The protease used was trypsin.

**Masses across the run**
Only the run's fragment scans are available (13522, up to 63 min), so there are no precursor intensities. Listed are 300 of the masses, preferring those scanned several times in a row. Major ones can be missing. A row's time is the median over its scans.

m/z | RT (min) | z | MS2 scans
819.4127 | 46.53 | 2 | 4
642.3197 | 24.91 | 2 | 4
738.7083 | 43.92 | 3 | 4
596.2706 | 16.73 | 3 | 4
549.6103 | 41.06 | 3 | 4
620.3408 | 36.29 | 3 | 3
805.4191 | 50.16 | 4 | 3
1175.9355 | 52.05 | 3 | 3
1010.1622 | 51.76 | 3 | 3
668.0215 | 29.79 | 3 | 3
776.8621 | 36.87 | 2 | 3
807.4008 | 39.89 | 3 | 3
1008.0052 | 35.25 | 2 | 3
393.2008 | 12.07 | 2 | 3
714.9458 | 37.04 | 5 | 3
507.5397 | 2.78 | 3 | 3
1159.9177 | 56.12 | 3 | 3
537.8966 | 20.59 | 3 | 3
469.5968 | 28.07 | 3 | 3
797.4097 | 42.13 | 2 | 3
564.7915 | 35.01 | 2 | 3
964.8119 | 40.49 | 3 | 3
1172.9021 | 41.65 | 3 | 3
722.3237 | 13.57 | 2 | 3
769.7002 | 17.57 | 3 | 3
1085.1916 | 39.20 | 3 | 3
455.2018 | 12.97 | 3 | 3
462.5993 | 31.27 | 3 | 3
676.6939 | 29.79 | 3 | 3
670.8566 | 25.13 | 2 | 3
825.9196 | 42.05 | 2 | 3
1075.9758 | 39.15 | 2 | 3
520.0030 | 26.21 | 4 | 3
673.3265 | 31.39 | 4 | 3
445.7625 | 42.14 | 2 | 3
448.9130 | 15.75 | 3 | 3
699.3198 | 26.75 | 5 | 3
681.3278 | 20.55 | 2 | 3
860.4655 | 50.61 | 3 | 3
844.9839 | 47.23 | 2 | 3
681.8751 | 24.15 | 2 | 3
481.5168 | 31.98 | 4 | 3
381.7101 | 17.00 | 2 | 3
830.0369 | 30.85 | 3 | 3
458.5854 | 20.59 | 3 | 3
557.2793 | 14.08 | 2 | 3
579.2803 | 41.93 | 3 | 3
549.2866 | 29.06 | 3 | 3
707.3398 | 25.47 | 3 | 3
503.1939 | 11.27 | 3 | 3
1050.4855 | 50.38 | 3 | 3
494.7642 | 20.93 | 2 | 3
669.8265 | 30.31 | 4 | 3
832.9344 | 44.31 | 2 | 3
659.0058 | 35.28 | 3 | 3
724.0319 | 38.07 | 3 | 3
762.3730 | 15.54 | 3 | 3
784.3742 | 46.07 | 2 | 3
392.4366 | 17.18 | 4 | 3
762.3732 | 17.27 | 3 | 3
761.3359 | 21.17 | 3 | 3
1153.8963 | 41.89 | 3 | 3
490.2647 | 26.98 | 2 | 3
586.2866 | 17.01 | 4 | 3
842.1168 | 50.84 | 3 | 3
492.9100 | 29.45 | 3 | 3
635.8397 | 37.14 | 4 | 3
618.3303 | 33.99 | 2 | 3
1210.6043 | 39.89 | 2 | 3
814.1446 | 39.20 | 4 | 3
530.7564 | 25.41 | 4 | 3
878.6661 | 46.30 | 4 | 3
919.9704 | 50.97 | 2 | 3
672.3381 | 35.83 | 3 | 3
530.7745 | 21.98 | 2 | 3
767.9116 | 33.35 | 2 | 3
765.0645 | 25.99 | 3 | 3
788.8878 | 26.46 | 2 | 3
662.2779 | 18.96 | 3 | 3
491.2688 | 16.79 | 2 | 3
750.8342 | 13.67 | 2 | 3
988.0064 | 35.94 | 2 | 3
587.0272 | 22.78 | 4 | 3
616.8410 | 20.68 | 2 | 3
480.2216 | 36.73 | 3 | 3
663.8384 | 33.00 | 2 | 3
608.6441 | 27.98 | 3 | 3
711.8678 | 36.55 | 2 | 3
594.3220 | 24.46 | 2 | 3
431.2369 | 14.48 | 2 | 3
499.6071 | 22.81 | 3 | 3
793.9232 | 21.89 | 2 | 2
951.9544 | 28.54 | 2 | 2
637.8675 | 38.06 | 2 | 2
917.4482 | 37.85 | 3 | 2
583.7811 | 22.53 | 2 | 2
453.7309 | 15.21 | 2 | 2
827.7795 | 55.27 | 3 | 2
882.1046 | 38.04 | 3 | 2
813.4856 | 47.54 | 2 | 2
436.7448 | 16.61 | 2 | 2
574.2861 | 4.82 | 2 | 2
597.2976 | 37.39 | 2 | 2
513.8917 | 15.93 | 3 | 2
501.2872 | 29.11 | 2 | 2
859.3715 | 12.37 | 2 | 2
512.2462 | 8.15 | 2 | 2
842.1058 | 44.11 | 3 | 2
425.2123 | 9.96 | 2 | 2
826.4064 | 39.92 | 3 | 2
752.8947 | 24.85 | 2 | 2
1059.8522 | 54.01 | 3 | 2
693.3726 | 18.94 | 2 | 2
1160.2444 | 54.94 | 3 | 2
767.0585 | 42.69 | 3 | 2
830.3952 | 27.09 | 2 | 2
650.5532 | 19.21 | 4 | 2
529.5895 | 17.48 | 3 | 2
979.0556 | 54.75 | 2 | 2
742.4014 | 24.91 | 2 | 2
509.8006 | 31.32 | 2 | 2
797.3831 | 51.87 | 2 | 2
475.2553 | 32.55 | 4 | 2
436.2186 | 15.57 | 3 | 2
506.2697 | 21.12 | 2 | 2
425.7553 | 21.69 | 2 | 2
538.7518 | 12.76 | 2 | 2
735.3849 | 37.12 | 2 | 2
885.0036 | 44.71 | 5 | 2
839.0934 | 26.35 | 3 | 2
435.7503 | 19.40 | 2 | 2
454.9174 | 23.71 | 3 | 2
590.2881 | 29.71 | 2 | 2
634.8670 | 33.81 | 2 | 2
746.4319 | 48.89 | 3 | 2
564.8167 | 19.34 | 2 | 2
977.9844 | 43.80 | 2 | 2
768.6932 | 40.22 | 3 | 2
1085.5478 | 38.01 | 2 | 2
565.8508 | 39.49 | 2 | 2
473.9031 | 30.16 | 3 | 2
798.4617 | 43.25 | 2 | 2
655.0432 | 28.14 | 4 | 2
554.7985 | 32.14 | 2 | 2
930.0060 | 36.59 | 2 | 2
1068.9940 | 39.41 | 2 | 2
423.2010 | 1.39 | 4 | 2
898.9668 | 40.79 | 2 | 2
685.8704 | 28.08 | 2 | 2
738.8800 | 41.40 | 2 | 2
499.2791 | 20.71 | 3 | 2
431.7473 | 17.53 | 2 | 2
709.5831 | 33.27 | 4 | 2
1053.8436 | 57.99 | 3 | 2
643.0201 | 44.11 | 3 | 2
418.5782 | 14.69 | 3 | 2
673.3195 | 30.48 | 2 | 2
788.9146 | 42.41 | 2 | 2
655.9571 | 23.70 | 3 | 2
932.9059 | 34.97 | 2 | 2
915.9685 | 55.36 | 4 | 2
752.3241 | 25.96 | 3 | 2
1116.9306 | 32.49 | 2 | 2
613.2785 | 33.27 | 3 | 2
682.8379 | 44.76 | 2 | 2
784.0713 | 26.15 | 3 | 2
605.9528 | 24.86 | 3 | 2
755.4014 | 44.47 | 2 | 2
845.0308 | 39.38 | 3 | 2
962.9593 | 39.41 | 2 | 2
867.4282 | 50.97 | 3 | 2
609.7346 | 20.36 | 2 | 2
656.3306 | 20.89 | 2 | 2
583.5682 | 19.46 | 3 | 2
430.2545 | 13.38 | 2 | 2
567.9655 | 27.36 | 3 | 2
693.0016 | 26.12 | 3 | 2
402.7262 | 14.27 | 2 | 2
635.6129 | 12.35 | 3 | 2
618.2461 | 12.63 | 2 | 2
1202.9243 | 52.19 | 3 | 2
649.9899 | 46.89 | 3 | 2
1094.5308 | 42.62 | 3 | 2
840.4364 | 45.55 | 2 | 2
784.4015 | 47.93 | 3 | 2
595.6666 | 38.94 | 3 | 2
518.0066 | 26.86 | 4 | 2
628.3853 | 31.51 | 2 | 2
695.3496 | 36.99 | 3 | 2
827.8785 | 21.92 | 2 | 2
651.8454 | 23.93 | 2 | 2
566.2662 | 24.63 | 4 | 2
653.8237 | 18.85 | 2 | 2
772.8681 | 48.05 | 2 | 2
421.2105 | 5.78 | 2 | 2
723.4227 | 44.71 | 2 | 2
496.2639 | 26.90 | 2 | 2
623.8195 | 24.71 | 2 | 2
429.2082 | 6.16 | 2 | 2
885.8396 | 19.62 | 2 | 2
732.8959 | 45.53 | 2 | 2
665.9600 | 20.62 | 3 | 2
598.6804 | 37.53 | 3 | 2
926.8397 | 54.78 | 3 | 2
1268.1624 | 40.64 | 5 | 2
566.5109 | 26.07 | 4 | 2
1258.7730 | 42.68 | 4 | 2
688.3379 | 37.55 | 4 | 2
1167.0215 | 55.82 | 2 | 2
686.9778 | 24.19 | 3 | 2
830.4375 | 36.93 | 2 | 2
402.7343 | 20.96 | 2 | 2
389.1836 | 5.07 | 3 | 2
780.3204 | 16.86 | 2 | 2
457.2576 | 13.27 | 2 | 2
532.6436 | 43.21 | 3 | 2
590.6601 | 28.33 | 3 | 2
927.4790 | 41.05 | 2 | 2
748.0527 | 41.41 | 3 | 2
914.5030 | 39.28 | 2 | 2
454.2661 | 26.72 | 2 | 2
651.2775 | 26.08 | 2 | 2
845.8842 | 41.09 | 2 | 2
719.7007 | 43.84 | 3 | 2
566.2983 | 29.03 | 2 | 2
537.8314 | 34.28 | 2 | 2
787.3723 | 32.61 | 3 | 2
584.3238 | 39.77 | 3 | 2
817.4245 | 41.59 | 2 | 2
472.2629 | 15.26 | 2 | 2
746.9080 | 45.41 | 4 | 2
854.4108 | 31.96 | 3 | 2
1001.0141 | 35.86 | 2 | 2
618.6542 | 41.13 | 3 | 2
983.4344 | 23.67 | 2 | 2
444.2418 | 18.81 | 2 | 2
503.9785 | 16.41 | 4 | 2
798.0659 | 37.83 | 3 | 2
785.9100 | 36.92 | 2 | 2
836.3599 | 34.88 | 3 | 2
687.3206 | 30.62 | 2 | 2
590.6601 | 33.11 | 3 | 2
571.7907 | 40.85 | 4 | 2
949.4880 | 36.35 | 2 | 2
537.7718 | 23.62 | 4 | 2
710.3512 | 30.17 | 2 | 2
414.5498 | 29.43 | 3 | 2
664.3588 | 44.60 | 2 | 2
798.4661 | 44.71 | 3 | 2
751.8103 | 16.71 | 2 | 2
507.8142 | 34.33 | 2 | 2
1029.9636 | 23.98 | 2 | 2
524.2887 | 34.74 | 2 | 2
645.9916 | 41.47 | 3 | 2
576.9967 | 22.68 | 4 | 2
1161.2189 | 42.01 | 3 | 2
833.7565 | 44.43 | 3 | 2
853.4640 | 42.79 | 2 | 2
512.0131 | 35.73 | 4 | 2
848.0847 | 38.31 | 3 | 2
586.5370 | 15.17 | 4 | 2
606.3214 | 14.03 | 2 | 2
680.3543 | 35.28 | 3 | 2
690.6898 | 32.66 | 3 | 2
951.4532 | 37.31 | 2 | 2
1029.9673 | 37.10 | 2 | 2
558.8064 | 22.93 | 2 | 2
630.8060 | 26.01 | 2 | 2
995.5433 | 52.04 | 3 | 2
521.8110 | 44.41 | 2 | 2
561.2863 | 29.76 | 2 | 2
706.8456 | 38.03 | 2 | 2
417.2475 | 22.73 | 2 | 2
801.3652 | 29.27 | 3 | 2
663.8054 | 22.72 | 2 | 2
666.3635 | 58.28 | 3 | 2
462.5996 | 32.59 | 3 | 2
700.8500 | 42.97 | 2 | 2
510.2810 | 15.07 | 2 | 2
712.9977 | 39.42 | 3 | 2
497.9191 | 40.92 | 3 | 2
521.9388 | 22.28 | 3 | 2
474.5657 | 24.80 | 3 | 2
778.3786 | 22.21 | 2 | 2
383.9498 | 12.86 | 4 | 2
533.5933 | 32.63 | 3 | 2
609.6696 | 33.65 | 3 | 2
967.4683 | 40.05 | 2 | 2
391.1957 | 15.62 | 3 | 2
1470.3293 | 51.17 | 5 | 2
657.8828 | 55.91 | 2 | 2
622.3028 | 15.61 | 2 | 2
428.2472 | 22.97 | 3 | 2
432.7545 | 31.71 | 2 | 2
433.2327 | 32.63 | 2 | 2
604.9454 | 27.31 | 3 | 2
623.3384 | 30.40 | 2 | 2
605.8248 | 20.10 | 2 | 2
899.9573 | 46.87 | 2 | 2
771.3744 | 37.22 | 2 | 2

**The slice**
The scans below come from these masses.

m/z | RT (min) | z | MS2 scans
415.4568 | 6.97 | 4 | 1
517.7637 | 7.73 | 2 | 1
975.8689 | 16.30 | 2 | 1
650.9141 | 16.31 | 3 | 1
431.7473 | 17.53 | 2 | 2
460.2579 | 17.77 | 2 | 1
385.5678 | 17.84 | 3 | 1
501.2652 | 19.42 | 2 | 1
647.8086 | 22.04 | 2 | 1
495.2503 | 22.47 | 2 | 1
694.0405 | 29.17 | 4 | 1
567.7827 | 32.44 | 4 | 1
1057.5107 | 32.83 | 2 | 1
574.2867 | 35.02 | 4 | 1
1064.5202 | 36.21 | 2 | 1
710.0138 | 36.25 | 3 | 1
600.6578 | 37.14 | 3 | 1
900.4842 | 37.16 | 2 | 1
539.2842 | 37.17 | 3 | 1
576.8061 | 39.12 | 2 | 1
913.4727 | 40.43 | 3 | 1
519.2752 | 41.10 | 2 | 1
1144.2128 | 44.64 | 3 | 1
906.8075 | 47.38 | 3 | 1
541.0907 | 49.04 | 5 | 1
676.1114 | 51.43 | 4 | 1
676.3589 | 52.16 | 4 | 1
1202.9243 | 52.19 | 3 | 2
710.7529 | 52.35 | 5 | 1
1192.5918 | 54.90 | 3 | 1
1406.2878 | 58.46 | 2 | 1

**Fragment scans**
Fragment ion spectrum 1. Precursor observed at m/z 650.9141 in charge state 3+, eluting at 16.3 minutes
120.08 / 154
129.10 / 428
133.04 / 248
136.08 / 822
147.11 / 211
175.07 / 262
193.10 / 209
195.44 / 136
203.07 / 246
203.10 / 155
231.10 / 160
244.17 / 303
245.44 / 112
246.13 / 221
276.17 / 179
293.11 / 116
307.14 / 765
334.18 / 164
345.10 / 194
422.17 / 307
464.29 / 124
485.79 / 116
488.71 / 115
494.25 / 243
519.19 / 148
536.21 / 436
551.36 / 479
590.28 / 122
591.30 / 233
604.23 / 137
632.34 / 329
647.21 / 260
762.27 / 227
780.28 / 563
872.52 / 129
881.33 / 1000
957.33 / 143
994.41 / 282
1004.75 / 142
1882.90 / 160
Rank 1: DSSC[Carbamidomethyl]GTGYELTEDNDC[Carbamidomethyl]K
Est. probability: 99%
Annotation:
129.10	y1-H2O
133.04	immonium C(cam)
136.08	immonium Y
147.11	y1
175.07	a2
203.07	b2
203.10	int(TE-CO)
231.10	int(TE)
293.11	int(YE)
307.14	y2
345.10	int(DND)
422.17	y3
488.71	y8-H2O^2+
519.19	y4-NH3
536.21	y4
647.21	b7-H2O
762.27	y6-H2O
780.28	y6
881.33	y7
957.33	b9
994.41	y8

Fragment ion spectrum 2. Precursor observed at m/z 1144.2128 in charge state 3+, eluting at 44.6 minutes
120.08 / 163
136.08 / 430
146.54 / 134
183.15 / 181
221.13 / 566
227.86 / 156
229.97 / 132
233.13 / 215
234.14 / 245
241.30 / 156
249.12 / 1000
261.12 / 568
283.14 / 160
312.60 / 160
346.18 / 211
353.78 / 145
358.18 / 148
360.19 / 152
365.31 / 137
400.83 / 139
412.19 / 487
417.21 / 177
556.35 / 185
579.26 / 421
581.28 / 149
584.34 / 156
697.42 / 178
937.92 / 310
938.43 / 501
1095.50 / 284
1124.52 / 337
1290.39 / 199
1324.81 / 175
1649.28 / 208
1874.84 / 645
Rank 1: TFYLSVC[Carbamidomethyl]TPLPYIPGC[Carbamidomethyl]HGTAVGSC[Carbamidomethyl]LVTEDSK with an M+1 precursor
Est. probability: 60%
Alternative assignments: anything else (40%)
Annotation:
120.08	immonium F
136.08	immonium Y
221.13	a2
233.13	int(PY-CO)
234.14	y2
249.12	b2
261.12	int(PY)
412.19	b3
579.26	y5
937.92	y18^2+
938.43	y18^2+ 13C
1095.50	y10
1124.52	y21^2+
1874.84	y18

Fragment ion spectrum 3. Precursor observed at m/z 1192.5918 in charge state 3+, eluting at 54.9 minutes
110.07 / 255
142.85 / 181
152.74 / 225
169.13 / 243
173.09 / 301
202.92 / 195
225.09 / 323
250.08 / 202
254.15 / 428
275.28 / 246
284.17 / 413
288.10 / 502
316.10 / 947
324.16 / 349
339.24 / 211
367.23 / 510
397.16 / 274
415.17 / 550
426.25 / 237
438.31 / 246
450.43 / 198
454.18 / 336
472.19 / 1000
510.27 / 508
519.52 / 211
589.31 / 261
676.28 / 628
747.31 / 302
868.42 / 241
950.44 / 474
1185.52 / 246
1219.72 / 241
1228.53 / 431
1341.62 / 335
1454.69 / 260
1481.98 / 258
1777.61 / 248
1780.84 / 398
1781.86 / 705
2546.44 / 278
Rank 1: [Delta:H(2)C(2)]-EC[Carbamidomethyl]VGFGAVQEVPVGLVQPASAILYDYYNPEHK
Est. probability: 40%
Alternative assignments: anything else (60%)
Annotation:
110.07	immonium H
254.15	int(PVG)
284.17	y2
288.10	a2
316.10	b2
367.23	int(PVGL)
397.16	b3-H2O
415.17	b3
454.18	b4-H2O
472.19	b4
510.27	y4
676.28	b6
747.31	b7
950.44	y7
1185.52	b11-NH3
1228.53	y9
1341.62	y10
1454.69	y11
1780.84	y15

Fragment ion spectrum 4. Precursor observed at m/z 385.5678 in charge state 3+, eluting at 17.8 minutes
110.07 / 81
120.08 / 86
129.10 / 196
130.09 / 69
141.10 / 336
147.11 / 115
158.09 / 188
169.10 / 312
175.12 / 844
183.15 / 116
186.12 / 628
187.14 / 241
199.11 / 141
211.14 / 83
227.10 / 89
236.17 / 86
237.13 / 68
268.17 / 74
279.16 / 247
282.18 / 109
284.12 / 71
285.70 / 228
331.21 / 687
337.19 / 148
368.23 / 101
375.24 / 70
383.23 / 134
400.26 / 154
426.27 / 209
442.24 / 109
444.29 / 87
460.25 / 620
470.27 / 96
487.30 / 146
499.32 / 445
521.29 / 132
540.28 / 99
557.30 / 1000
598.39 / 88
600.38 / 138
Rank 1: [Carbamidomethyl]-TLKVVPEGVR
Est. probability: 60%
Alternative assignments: TLK[Carbamidomethyl]VVPEGVR (10%); anything else (30%)
The fragments leave the site open.
Annotation, taking the likeliest candidate:
158.09	y1-NH3
175.12	y1
199.11	int(PE-CO)
227.10	int(PE)
279.16	y5^2+
284.12	int(PEG)
331.21	y3
383.23	b3-NH3
400.26	b3
442.24	y4-H2O
460.25	y4
499.32	b4
540.28	y5-NH3
557.30	y5
598.39	b5

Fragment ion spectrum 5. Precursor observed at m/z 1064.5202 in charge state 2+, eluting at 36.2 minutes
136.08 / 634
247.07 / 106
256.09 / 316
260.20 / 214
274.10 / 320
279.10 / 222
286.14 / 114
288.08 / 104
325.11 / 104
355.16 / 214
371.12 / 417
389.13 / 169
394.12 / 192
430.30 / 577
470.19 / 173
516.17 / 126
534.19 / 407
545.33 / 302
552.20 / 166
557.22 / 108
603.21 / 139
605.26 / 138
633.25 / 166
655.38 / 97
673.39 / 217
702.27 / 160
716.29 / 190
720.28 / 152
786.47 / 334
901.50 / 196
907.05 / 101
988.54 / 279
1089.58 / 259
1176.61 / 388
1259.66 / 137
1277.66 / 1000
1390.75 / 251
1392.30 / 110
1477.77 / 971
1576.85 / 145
Rank 1: unknown

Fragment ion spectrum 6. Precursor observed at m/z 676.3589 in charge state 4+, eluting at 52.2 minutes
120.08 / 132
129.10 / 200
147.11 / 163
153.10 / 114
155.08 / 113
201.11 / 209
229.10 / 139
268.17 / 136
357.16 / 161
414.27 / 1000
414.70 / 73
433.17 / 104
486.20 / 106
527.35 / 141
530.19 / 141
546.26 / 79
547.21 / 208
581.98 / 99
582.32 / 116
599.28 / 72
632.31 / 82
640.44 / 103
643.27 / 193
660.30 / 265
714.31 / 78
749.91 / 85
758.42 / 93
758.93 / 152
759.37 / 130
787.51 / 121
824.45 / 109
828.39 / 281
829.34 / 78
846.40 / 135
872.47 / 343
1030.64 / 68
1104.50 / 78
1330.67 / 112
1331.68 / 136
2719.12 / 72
Rank 1: NPN[Deamidated]GYLVSIPMQELDDKFIIPGLK
Est. probability: 85%
Alternative assignments: N[Deamidated]PNGYLVSIPMQELDDKFIIPGLK (10%)
The fragments leave the site open.
Annotation, taking the likeliest candidate:
120.08	immonium F
129.10	y1-H2O
147.11	y1
155.08	int(PG)
201.11	int(PM-CO)
229.10	int(PM)
268.17	int(IPG)
357.16	int(PMQ)
414.27	y4
433.17	int(PN[Deamidated]GY)
486.20	int(PMQE)
527.35	y5
530.19	b5-NH3
546.26	int(PN[Deamidated]GYL)
547.21	b5
581.98	y15^3+
582.32	y15^3+ 13C
599.28	int(PMQEL)
632.31	a6
640.44	y6
643.27	b6-NH3
660.30	b6
714.31	int(PMQELD)
749.91	y13-NH3^2+
758.42	y13^2+
758.93	y13^2+ 13C
759.37	b7
787.51	y7
828.39	b8-H2O
846.40	b8
872.47	y15^2+
1030.64	y9

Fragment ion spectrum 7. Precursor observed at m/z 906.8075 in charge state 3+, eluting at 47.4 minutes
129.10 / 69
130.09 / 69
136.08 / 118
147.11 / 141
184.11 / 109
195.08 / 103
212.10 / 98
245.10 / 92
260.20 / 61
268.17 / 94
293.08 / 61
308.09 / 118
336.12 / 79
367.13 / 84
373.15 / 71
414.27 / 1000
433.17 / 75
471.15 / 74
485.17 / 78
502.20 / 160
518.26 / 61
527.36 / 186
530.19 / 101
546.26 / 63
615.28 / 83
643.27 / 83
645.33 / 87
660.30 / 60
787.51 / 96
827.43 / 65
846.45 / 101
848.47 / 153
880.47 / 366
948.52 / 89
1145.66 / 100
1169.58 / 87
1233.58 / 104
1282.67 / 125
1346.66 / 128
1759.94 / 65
Relative to scan 6, this peptide measures about 15.99 Da heavier. Recurring here: that scan's b6, y1, y4, y5 and y7. Moved by the same mass, divided by the ion's charge: that scan's y15^2+ to 880.47.
Rank 1: NPN[Deamidated]GYLVSIPM[Oxidation]QELDDKFIIPGLK
Est. probability: 85%
Alternative assignments: anything else (15%)
Annotation:
129.10	y1-H2O
130.09	y1-NH3
136.08	immonium Y
147.11	y1
184.11	a2
195.08	b2-NH3
212.10	b2
245.10	int(PM[Oxidation])
260.20	y2
268.17	int(IPG)
336.12	int(N[Deamidated]GY)
367.13	b4-NH3
373.15	int(PM[Oxidation]Q)
414.27	y4
433.17	int(PN[Deamidated]GY)
502.20	int(PM[Oxidation]QE)
527.36	y5
530.19	b5-NH3
546.26	int(PN[Deamidated]GYL)
615.28	int(PM[Oxidation]QEL)
643.27	b6-NH3
645.33	int(PN[Deamidated]GYLV)
660.30	b6
787.51	y7
848.47	y15-CH4SO^2+
880.47	y15^2+
1145.66	y10
1759.94	y15

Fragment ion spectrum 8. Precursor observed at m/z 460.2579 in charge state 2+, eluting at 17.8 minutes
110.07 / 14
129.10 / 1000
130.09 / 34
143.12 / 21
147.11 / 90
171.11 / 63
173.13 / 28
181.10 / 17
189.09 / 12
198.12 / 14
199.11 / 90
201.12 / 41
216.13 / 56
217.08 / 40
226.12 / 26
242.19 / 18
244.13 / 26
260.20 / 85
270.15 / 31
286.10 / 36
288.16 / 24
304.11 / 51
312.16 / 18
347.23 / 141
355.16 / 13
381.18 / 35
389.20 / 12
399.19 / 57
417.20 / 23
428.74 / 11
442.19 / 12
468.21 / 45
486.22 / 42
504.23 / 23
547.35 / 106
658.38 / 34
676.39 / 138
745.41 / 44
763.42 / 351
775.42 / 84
Rank 1: not identified

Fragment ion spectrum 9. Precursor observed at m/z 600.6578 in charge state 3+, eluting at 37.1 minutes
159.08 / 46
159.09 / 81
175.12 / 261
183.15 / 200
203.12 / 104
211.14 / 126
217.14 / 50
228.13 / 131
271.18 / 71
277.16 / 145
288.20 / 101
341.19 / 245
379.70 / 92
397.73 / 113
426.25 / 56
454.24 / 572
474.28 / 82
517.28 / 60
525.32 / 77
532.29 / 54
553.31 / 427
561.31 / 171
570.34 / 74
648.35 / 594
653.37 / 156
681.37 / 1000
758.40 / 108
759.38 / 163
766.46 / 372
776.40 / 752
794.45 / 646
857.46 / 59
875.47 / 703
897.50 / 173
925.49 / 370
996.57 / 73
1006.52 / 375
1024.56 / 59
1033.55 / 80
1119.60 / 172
Rank 1: RAPEVQLMVQSSWLR
Est. probability: 99%
Annotation:
159.09	immonium W
175.12	y1
228.13	int(VQ)
271.18	y2-NH3
277.16	b5^2+
288.20	y2
341.19	b6^2+
379.70	y6-H2O^2+
397.73	b7^2+
426.25	a4
454.24	b4
474.28	y3
525.32	a5
553.31	b5
561.31	y4
648.35	y5
653.37	a6
681.37	b6
758.40	y6-H2O
759.38	y6-NH3
766.46	a7
776.40	y6
794.45	b7
857.46	y7-H2O
875.47	y7
897.50	a8
925.49	b8
996.57	a9
1006.52	y8
1024.56	b9
1119.60	y9

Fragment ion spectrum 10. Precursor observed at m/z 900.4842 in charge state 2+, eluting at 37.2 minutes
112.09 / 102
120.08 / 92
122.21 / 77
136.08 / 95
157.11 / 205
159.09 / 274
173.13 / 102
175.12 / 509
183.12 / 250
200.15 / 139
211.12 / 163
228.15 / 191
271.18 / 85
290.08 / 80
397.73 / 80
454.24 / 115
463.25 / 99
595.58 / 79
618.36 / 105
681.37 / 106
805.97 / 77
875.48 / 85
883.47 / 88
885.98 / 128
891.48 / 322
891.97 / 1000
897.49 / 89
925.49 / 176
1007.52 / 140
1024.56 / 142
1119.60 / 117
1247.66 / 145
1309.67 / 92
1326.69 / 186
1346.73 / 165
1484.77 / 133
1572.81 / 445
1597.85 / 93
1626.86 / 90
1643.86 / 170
Same neutral mass as scan 9, in a different charge state and at about the same time. The peaks in common include that scan's b4, b6, b7^2+, b8, b9, y1, y7 and y9.
Rank 1: RAPEVQLMVQSSWLR
Est. probability: 99%
Annotation:
112.09	immonium R-NH3
157.11	y1-H2O
159.09	immonium W
175.12	y1
200.15	a2
211.12	b2-NH3
228.15	b2
271.18	y2-NH3
397.73	b7^2+
454.24	b4
463.25	b8^2+
681.37	b6
875.48	y7
891.48	precursor-H2O^2+
891.97	precursor-NH3^2+
897.49	a8
925.49	b8
1024.56	b9
1119.60	y9
1247.66	y10
1309.67	b12-NH3
1326.69	b12
1346.73	y11
1572.81	y13
1643.86	y14

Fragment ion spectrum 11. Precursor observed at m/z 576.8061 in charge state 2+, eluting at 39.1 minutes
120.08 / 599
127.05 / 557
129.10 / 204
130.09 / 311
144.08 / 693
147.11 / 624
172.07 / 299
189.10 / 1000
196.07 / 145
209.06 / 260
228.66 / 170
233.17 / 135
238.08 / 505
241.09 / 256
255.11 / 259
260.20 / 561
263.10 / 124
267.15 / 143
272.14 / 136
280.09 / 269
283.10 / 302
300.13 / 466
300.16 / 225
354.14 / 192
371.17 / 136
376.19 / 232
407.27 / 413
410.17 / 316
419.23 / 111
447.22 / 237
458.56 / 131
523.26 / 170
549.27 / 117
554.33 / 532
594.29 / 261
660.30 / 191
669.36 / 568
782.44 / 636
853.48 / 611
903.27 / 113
Rank 1: [Carbamidomethyl]-NQALDFFIK
Est. probability: 85%
Alternative assignments: anything else (15%)
Annotation:
120.08	immonium F
129.10	y1-H2O
130.09	y1-NH3
144.08	a1
147.11	y1
172.07	b1
260.20	y2
263.10	int(DF)
272.14	a2
283.10	b2-NH3
300.13	b2
300.16	int(ALD)
354.14	b3-NH3
371.17	b3
376.19	int(LDF)
407.27	y3
410.17	int(DFF)
447.22	int(ALDF)
523.26	int(LDFF)
554.33	y4
669.36	y5
782.44	y6
853.48	y7

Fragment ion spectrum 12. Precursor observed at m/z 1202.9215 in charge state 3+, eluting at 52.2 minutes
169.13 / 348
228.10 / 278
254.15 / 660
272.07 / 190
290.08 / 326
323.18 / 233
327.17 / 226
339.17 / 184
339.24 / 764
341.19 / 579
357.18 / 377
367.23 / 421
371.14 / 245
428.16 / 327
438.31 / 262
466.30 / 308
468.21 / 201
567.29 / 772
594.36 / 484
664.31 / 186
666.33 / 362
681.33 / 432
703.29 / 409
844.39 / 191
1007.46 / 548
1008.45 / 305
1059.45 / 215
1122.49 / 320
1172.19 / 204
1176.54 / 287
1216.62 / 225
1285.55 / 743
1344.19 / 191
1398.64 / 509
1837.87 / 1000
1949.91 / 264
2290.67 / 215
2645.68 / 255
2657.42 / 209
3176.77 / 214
Rank 1: EC[Carbamidomethyl]VGFGAVQEVPVGLVQPASAILYDYYNPEH[Carbamidomethyl]K
Est. probability: 40%
Alternative assignments: anything else (60%)
Annotation:
254.15	int(PVG)
272.07	b2-H2O
290.08	b2
323.18	y2-H2O
327.17	int(PASA)
339.17	int(VQE-H2O)
341.19	y2
357.18	int(VQE)
367.23	int(PVGL)
371.14	b3-H2O
428.16	b4-H2O
466.30	int(PVGLV)
567.29	y4
594.36	int(PVGLVQ)
664.31	y5-NH3
681.33	y5
703.29	b7-H2O
844.39	y6
1007.46	y7
1059.45	b10-H2O
1122.49	y8
1176.54	b11
1285.55	y9
1398.64	y10
1837.87	y15

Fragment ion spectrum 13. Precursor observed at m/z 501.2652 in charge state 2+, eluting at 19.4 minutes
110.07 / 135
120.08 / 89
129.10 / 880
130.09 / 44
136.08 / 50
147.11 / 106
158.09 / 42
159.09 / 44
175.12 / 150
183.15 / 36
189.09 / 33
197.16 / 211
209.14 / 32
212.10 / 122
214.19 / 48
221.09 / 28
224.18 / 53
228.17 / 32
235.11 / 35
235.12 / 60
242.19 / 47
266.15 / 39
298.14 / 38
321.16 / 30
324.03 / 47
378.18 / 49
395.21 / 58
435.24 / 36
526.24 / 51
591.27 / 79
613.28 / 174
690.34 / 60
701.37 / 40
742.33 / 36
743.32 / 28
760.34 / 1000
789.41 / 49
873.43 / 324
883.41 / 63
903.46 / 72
Rank 1: KIFSMGYR
Est. probability: 99%
Annotation:
120.08	immonium F
136.08	immonium Y
158.09	y1-NH3
175.12	y1
214.19	a2
221.09	int(GY)
224.18	b2-H2O
235.11	int(FS)
242.19	b2
298.14	y5-H2O^2+
321.16	y2-NH3
378.18	y3-NH3
395.21	y3
526.24	y4
613.28	y5
742.33	y6-H2O
743.32	y6-NH3
760.34	y6
873.43	y7

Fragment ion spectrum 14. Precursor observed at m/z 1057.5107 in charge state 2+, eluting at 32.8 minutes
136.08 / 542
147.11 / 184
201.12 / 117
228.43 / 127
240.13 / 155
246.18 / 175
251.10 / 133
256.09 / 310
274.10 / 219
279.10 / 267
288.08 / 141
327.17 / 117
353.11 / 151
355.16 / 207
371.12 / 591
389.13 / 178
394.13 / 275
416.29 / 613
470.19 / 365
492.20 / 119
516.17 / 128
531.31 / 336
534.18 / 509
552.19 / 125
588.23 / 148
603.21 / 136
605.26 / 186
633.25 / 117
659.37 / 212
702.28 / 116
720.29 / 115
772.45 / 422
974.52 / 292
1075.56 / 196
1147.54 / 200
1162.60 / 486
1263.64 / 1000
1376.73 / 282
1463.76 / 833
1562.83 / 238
Rank 1: YDDGTVSITSTSDLQDGLVK
Est. probability: 99%
Annotation:
136.08	immonium Y
147.11	y1
201.12	int(TV)
246.18	y2
251.10	a2
256.09	int(DGT-H2O)
274.10	int(DGT)
279.10	b2
288.08	int(DDG)
389.13	int(DDGT)
394.13	b3
416.29	y4
531.31	y5
534.18	b5-H2O
552.19	b5
633.25	b6-H2O
659.37	y6
720.29	b7-H2O
772.45	y7
974.52	y9
1075.56	y10
1162.60	y11
1263.64	y12
1376.73	y13
1463.76	y14
1562.83	y15

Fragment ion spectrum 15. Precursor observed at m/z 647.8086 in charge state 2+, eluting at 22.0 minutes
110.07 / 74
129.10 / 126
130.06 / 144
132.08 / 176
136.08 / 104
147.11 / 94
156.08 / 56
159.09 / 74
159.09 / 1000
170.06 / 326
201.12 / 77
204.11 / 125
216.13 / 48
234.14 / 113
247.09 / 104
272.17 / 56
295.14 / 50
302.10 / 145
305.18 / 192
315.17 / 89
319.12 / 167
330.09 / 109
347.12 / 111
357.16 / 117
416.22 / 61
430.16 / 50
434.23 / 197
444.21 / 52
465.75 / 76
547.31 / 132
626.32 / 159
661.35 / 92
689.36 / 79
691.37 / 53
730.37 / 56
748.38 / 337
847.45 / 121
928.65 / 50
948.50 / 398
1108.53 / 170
Rank 1: WC[Carbamidomethyl]TVSNLEASK
Est. probability: 99%
Annotation:
129.10	y1-H2O
147.11	y1
159.09	immonium W
201.12	int(TV)
216.13	y2-H2O
234.14	y2
305.18	y3
315.17	int(SNL)
319.12	a2
347.12	b2
416.22	y4-H2O
430.16	b3-H2O
434.23	y4
444.21	int(SNLE)
465.75	y9-H2O^2+
547.31	y5
661.35	y6
730.37	y7-H2O
748.38	y7
847.45	y8
948.50	y9
1108.53	y10

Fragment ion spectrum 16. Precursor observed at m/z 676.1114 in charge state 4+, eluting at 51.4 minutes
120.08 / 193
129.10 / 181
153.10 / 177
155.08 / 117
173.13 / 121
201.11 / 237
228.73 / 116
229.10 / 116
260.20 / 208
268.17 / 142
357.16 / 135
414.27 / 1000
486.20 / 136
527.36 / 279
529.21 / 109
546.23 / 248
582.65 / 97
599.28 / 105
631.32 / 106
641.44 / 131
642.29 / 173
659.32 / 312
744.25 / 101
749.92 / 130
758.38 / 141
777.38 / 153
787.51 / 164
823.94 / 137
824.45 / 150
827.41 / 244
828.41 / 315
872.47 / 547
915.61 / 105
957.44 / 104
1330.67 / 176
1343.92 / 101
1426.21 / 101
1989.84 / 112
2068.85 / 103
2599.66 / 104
Against scan 6, the neutral mass is about 0.99 Da lighter. Recurring here: that scan's y4, y5, y7 and y15^2+. Shifted by that mass: that scan's b5 to 546.23, b6 to 659.32, b7 to 758.38.
Rank 1: NPNGYLVSIPMQELDDKFIIPGLK
Est. probability: 90%
Annotation:
120.08	immonium F
129.10	y1-H2O
155.08	int(PG)
201.11	int(PM-CO)
229.10	int(PM)
260.20	y2
268.17	int(IPG)
357.16	int(PMQ)
414.27	y4
486.20	int(PMQE)
527.36	y5
529.21	b5-NH3
546.23	b5
599.28	int(PMQEL)
631.32	a6
642.29	b6-NH3
659.32	b6
749.92	y13-NH3^2+
758.38	b7
787.51	y7
823.94	y14^2+
827.41	b8-H2O
872.47	y15^2+
915.61	y8

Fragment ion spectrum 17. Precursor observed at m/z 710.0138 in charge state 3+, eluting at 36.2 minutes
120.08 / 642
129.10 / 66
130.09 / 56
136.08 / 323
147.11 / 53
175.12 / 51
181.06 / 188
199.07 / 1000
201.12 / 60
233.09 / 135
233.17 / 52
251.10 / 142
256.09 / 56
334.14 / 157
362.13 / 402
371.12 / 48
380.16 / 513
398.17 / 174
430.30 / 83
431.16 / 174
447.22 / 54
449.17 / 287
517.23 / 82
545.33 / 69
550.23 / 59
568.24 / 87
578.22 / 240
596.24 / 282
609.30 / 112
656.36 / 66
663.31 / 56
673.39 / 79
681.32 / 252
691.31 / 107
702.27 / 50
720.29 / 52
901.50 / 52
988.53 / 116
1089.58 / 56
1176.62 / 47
Rank 1: unidentified

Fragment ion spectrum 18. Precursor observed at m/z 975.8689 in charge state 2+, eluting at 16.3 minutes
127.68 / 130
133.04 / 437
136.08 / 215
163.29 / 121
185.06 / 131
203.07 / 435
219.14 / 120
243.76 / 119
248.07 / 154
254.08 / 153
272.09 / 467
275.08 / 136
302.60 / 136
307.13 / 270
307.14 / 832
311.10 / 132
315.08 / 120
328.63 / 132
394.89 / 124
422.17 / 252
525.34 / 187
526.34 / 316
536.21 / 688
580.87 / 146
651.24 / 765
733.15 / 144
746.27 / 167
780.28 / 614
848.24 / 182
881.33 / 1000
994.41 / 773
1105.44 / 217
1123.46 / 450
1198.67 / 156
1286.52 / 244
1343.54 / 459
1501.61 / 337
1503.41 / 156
Same neutral mass as scan 1, at another charge and at about the same time. Shared peaks include that scan's b2, y2, y3, y4, y6, y7 and y8.
Rank 1: DSSC[Carbamidomethyl]GTGYELTEDNDC[Carbamidomethyl]K
Est. probability: 99%
Annotation:
133.04	immonium C(cam)
136.08	immonium Y
185.06	b2-H2O
203.07	b2
248.07	int(SC[Carbamidomethyl])
272.09	b3-H2O
307.14	y2
422.17	y3
536.21	y4
651.24	y5
780.28	y6
881.33	y7
994.41	y8
1105.44	y9-H2O
1123.46	y9
1286.52	y10
1343.54	y11
1501.61	y13

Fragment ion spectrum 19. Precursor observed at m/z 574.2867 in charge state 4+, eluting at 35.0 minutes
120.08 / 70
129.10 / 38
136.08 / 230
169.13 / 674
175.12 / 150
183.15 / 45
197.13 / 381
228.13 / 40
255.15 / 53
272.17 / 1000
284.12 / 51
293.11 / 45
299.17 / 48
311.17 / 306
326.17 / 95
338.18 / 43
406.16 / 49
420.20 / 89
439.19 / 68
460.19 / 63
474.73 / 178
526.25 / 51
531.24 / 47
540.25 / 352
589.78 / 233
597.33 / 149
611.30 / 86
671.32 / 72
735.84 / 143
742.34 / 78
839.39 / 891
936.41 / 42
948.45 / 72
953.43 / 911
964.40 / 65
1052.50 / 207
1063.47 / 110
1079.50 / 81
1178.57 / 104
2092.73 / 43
Rank 1: [Delta:H(2)C(2)]-EGALHREEMVYELNPLDPR
Est. probability: 65%
Alternative assignments: anything else (35%)
Annotation:
136.08	immonium Y
175.12	y1
255.15	y2-NH3
272.17	y2
284.12	b3
299.17	y5^2+
326.17	int(PLD)
474.73	b8^2+
531.24	b9-H2O^2+
540.25	b9^2+
589.78	b10^2+
597.33	y5
671.32	b11^2+
735.84	b12^2+
948.45	b8
1079.50	b9
1178.57	b10

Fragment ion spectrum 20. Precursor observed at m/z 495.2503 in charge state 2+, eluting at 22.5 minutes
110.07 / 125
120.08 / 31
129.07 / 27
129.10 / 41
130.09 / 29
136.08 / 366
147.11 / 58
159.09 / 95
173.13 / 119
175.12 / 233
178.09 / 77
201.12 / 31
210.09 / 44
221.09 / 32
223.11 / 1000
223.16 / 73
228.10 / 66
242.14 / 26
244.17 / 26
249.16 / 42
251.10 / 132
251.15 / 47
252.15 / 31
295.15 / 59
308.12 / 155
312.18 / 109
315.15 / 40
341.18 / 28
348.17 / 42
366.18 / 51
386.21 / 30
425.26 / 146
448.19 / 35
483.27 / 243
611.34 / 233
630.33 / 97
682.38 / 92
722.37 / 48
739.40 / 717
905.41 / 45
Rank 1: SYGAWLHR
Est. probability: 99%
Annotation:
110.07	immonium H
129.07	int(GA)
136.08	immonium Y
159.09	immonium W
175.12	y1
221.09	int(YG)
223.11	a2
223.16	int(LH-CO)
251.10	b2
251.15	int(LH)
295.15	y2-NH3
308.12	b3
312.18	y2
315.15	int(GAW)
425.26	y3
611.34	y4
682.38	y5
722.37	y6-NH3
739.40	y6

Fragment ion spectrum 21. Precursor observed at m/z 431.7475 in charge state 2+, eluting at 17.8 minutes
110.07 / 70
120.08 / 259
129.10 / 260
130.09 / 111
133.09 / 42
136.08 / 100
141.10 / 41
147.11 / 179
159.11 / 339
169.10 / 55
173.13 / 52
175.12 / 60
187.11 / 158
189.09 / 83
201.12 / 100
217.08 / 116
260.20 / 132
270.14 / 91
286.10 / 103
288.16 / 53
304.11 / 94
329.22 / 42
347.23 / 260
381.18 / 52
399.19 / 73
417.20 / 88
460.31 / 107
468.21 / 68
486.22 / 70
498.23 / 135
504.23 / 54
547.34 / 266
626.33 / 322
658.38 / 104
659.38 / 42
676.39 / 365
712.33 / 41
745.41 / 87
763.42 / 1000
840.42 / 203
Rank 1: VSESLSLK
Est. probability: 99%
Annotation:
129.10	y1-H2O
130.09	y1-NH3
147.11	y1
159.11	a2
169.10	b2-H2O
173.13	int(SL-CO)
187.11	b2
189.09	int(SE-CO)
201.12	int(SL)
217.08	int(SE)
260.20	y2
286.10	int(SES-H2O)
288.16	a3
304.11	int(SES)
329.22	y3-H2O
347.23	y3
417.20	int(SESL)
460.31	y4
547.34	y5
658.38	y6-H2O
676.39	y6
745.41	y7-H2O
763.42	y7

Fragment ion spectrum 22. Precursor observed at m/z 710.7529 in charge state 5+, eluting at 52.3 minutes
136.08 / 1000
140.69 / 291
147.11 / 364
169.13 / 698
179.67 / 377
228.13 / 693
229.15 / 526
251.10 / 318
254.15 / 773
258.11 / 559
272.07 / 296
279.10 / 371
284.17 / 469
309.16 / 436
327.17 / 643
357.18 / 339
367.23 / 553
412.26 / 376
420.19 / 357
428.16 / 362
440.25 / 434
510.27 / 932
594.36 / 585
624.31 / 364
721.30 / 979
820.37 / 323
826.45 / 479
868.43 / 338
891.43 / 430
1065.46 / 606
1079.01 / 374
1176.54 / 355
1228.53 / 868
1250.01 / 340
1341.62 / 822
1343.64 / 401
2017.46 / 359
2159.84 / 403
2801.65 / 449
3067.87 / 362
Rank 1: EC[Carbamidomethyl]VGFGAVQEVPVGLVQPASAILYDYYNPEHK
Est. probability: 90%
Annotation:
136.08	immonium Y
147.11	y1
228.13	int(GAV)
254.15	int(PVG)
272.07	b2-H2O
284.17	y2
327.17	int(PASA)
357.18	int(VQE)
367.23	int(PVGL)
428.16	b4-H2O
440.25	int(PASAI)
510.27	y4
594.36	int(PVGLVQ)
624.31	y5
721.30	b7
820.37	b8
1065.46	y8
1176.54	b11
1228.53	y9
1341.62	y10

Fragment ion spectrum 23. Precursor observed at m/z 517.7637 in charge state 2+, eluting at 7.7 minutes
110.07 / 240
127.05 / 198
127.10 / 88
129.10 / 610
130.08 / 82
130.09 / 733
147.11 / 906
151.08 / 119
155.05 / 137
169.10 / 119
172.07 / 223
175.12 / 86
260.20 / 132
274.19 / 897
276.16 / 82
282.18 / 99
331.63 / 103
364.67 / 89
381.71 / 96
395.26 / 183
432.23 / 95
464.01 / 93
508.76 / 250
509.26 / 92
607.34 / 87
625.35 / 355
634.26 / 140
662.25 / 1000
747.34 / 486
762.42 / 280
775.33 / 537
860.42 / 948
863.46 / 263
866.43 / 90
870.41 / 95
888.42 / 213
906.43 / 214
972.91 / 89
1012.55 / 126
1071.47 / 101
Rank 1: GNTHTEILK plus a sodium ion in place of a proton (+21.982 Da), site not determined
Est. probability: 90%
Annotation:
110.07	immonium H
129.10	y1-H2O
130.09	y1-NH3
147.11	y1
155.05	b2-NH3
172.07	b2
260.20	y2
331.63	b6^2+
381.71	y6^2+
432.23	y7^2+
508.76	precursor-H2O^2+
509.26	precursor-NH3^2+
607.34	y5-H2O
625.35	y5
634.26	a6
662.25	b6
747.34	a7
762.42	y6
775.33	b7
860.42	a8
863.46	y7
870.41	b8-H2O
888.42	b8

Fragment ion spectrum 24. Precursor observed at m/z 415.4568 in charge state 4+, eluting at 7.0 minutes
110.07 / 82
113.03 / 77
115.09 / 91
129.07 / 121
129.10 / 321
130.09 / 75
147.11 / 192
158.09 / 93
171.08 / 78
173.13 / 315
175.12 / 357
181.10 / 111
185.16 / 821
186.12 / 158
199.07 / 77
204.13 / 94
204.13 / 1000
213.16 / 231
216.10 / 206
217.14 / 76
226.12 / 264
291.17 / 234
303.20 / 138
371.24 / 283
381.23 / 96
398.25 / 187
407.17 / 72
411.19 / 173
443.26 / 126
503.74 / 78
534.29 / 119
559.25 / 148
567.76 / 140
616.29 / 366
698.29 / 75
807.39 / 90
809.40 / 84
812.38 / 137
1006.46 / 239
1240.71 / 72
Rank 1: VITNPQGHYDKDSGK
Est. probability: 99%
Annotation:
110.07	immonium H
129.10	y1-H2O
130.09	y1-NH3
147.11	y1
185.16	a2
186.12	y2-H2O
204.13	y2
213.16	b2
216.10	int(TN)
226.12	int(PQ)
291.17	y3
411.19	y11^3+
503.74	y9^2+
534.29	y5
559.25	y10-NH3^2+
567.76	y10^2+
616.29	y11^2+
698.29	int(PQGHYD)
812.38	y7
1006.46	y9

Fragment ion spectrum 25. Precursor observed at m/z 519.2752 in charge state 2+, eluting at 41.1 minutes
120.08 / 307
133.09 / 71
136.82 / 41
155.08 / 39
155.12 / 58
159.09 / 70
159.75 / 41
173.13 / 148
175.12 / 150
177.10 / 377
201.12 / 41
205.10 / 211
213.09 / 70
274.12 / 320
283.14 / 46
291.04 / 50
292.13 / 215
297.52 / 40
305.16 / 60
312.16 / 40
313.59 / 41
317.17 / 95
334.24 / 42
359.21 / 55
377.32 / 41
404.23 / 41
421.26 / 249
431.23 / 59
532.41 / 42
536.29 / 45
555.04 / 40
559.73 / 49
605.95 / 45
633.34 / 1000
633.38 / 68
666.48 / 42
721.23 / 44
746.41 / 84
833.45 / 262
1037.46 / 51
Rank 1: GFSIPDVFR
Est. probability: 99%
Annotation:
120.08	immonium F
173.13	int(SI-CO)
175.12	y1
177.10	a2
201.12	int(SI)
205.10	b2
213.09	int(PD)
274.12	b3-H2O
292.13	b3
305.16	y2-NH3
312.16	int(PDV)
317.17	y5^2+
404.23	y3-NH3
421.26	y3
536.29	y4
633.34	y5
746.41	y6
833.45	y7

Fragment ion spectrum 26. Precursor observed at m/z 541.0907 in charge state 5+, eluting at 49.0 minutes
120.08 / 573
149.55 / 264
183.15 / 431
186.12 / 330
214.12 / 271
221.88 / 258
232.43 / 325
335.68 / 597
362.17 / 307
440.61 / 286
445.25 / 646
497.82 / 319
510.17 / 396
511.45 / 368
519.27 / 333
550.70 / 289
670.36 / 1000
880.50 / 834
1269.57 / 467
Rank 1: VDFSLSSDRDFILLNVPIPQAQAR
Est. probability: 60%
Alternative assignments: anything else (40%)
Annotation:
120.08	immonium F
186.12	int(NV-CO)
214.12	int(NV)
335.68	y6^2+
362.17	b3
445.25	y4
670.36	y6
880.50	y8
1269.57	b11

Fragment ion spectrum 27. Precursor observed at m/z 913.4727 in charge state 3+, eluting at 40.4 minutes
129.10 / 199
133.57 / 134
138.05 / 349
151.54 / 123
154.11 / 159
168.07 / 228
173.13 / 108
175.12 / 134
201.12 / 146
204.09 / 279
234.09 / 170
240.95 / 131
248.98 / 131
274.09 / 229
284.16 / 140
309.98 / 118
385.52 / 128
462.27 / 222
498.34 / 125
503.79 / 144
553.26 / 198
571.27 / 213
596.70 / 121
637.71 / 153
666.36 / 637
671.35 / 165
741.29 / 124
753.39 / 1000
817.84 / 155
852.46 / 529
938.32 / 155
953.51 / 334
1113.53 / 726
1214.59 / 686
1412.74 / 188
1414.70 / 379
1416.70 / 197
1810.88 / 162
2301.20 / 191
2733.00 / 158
Rank 1: ESGPSLVKPSQTLSLTC[Carbamidomethyl]TVSGFSLRS
Est. probability: 90%
Annotation:
173.13	int(SL-CO)
201.12	int(SL)
462.27	y4
553.26	b6-H2O
571.27	b6
666.36	y6
753.39	y7
852.46	y8
953.51	y9
1113.53	y10
1214.59	y11
1414.70	y13

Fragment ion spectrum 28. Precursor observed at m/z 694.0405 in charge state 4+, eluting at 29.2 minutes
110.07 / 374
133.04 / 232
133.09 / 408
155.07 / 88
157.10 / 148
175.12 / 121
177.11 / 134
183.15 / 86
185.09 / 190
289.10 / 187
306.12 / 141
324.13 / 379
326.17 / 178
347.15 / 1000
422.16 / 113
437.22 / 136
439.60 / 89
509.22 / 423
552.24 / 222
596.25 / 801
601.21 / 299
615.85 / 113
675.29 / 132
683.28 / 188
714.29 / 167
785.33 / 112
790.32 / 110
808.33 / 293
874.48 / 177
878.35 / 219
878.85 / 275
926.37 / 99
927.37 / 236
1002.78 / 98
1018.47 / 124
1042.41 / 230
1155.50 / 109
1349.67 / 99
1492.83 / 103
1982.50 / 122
Rank 1: GEHLDMC[Carbamidomethyl]QALSC[Carbamidomethyl]HTDPLDPSSC[Carbamidomethyl]SR
Est. probability: 99%
Annotation:
110.07	immonium H
133.04	immonium C(cam)
157.10	int(PS-CO)
175.12	y1
185.09	int(PS)
289.10	int(C[Carbamidomethyl]Q)
306.12	b3-H2O
324.13	b3
326.17	int(DPL)
347.15	y6^2+
422.16	b7^2+
437.22	b4
509.22	y4
552.24	b5
596.25	y5
675.29	y6-H2O
683.28	b6
790.32	y7-H2O
808.33	y7
878.35	b15^2+
878.85	b15^2+ 13C
1018.47	y9
1042.41	b9
1155.50	b10

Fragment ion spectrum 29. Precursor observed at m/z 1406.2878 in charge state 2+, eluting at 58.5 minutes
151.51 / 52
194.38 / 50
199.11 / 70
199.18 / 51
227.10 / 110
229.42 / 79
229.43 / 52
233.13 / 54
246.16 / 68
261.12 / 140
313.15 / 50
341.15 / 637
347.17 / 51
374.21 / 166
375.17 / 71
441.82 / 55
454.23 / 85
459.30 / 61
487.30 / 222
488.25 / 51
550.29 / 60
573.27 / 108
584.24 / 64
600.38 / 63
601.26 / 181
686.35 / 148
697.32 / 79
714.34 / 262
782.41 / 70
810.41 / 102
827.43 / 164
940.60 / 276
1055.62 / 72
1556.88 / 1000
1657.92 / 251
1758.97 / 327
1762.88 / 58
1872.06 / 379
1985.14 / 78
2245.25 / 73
Rank 1: IIPENPYILTTPGFLSDIQVIIQAR
Est. probability: 99%
Annotation:
199.11	int(TP)
199.18	a2
227.10	int(PE)
233.13	int(PY-CO)
246.16	y2
261.12	int(PY)
341.15	int(PEN)
374.21	y3
454.23	int(IPEN)
487.30	y4
488.25	int(NPYI)
550.29	b5-NH3
600.38	y5
601.26	int(PENPY)
714.34	int(PENPYI)
810.41	b7-NH3
827.43	b7
940.60	y8
1055.62	y9
1556.88	y14
1657.92	y15
1758.97	y16
1872.06	y17
1985.14	y18
2245.25	y20

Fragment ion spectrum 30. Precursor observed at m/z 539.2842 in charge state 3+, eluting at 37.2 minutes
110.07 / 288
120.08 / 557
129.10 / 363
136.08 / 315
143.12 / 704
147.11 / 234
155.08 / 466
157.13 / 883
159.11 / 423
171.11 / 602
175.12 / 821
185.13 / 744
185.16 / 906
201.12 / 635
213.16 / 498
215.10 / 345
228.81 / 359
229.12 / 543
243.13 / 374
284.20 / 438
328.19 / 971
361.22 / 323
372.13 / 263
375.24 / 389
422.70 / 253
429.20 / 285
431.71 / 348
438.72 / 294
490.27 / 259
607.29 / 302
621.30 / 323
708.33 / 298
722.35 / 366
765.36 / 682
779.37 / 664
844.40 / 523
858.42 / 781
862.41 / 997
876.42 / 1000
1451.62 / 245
Rank 1: no reliable match

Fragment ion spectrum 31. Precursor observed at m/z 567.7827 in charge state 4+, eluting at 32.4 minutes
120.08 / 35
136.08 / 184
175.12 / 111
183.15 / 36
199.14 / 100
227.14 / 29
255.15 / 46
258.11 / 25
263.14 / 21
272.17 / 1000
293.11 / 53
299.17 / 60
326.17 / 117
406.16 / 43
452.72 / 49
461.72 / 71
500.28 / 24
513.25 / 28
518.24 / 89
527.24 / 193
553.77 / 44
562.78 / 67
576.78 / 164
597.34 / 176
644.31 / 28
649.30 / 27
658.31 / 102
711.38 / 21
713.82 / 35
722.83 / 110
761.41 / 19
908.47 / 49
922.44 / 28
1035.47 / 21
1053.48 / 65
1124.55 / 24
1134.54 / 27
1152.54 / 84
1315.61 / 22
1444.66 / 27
Rank 1: EGALHREEMVYELNPLDPR
Est. probability: 99%
Annotation:
136.08	immonium Y
175.12	y1
255.15	y2-NH3
258.11	b3
263.14	int(VY)
272.17	y2
293.11	int(YE)
299.17	y5^2+
326.17	int(PLD)
452.72	b8-H2O^2+
461.72	b8^2+
500.28	y4
518.24	b9-H2O^2+
527.24	b9^2+
576.78	b10^2+
597.34	y5
649.30	b11-H2O^2+
658.31	b11^2+
711.38	y6
713.82	b12-H2O^2+
722.83	b12^2+
922.44	b8
1035.47	b9-H2O
1053.48	b9
1124.55	a10
1134.54	b10-H2O
1152.54	b10
1315.61	b11
1444.66	b12

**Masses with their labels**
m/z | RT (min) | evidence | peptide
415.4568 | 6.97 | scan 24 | VITNPQGHYDKDSGK
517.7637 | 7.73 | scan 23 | GNTHTEILK, carrying a sodium ion in place of a proton (+21.982 Da) at an undetermined site
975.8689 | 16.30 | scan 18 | DSSC[Carbamidomethyl]GTGYELTEDNDC[Carbamidomethyl]K
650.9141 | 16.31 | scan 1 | DSSC[Carbamidomethyl]GTGYELTEDNDC[Carbamidomethyl]K
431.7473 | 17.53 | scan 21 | VSESLSLK
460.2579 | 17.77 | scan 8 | not assigned
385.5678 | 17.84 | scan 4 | [Carbamidomethyl]-TLKVVPEGVR (uncertain)
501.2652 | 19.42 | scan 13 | KIFSMGYR
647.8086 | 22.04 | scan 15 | WC[Carbamidomethyl]TVSNLEASK
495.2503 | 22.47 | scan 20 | SYGAWLHR
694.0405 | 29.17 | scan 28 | GEHLDMC[Carbamidomethyl]QALSC[Carbamidomethyl]HTDPLDPSSC[Carbamidomethyl]SR
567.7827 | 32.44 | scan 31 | EGALHREEMVYELNPLDPR
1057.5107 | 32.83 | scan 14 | YDDGTVSITSTSDLQDGLVK
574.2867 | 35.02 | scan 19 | [Delta:H(2)C(2)]-EGALHREEMVYELNPLDPR (uncertain)
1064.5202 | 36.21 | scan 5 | not assigned
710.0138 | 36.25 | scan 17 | not assigned
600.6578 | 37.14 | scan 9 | RAPEVQLMVQSSWLR
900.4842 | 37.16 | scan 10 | RAPEVQLMVQSSWLR
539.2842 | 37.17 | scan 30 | not assigned
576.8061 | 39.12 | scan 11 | [Carbamidomethyl]-NQALDFFIK
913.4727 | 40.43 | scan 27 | ESGPSLVKPSQTLSLTC[Carbamidomethyl]TVSGFSLRS
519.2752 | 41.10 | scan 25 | GFSIPDVFR
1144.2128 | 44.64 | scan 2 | TFYLSVC[Carbamidomethyl]TPLPYIPGC[Carbamidomethyl]HGTAVGSC[Carbamidomethyl]LVTEDSK with an M+1 precursor (uncertain)
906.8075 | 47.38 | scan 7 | NPN[Deamidated]GYLVSIPM[Oxidation]QELDDKFIIPGLK
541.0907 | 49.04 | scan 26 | VDFSLSSDRDFILLNVPIPQAQAR (uncertain)
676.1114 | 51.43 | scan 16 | NPNGYLVSIPMQELDDKFIIPGLK
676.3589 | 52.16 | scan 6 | NPN[Deamidated]GYLVSIPMQELDDKFIIPGLK (site uncertain)
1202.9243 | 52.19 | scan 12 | EC[Carbamidomethyl]VGFGAVQEVPVGLVQPASAILYDYYNPEH[Carbamidomethyl]K (only a guess)
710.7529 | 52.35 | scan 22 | EC[Carbamidomethyl]VGFGAVQEVPVGLVQPASAILYDYYNPEHK
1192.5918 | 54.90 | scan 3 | [Delta:H(2)C(2)]-EC[Carbamidomethyl]VGFGAVQEVPVGLVQPASAILYDYYNPEHK (only a guess)
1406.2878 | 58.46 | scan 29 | IIPENPYILTTPGFLSDIQVIIQAR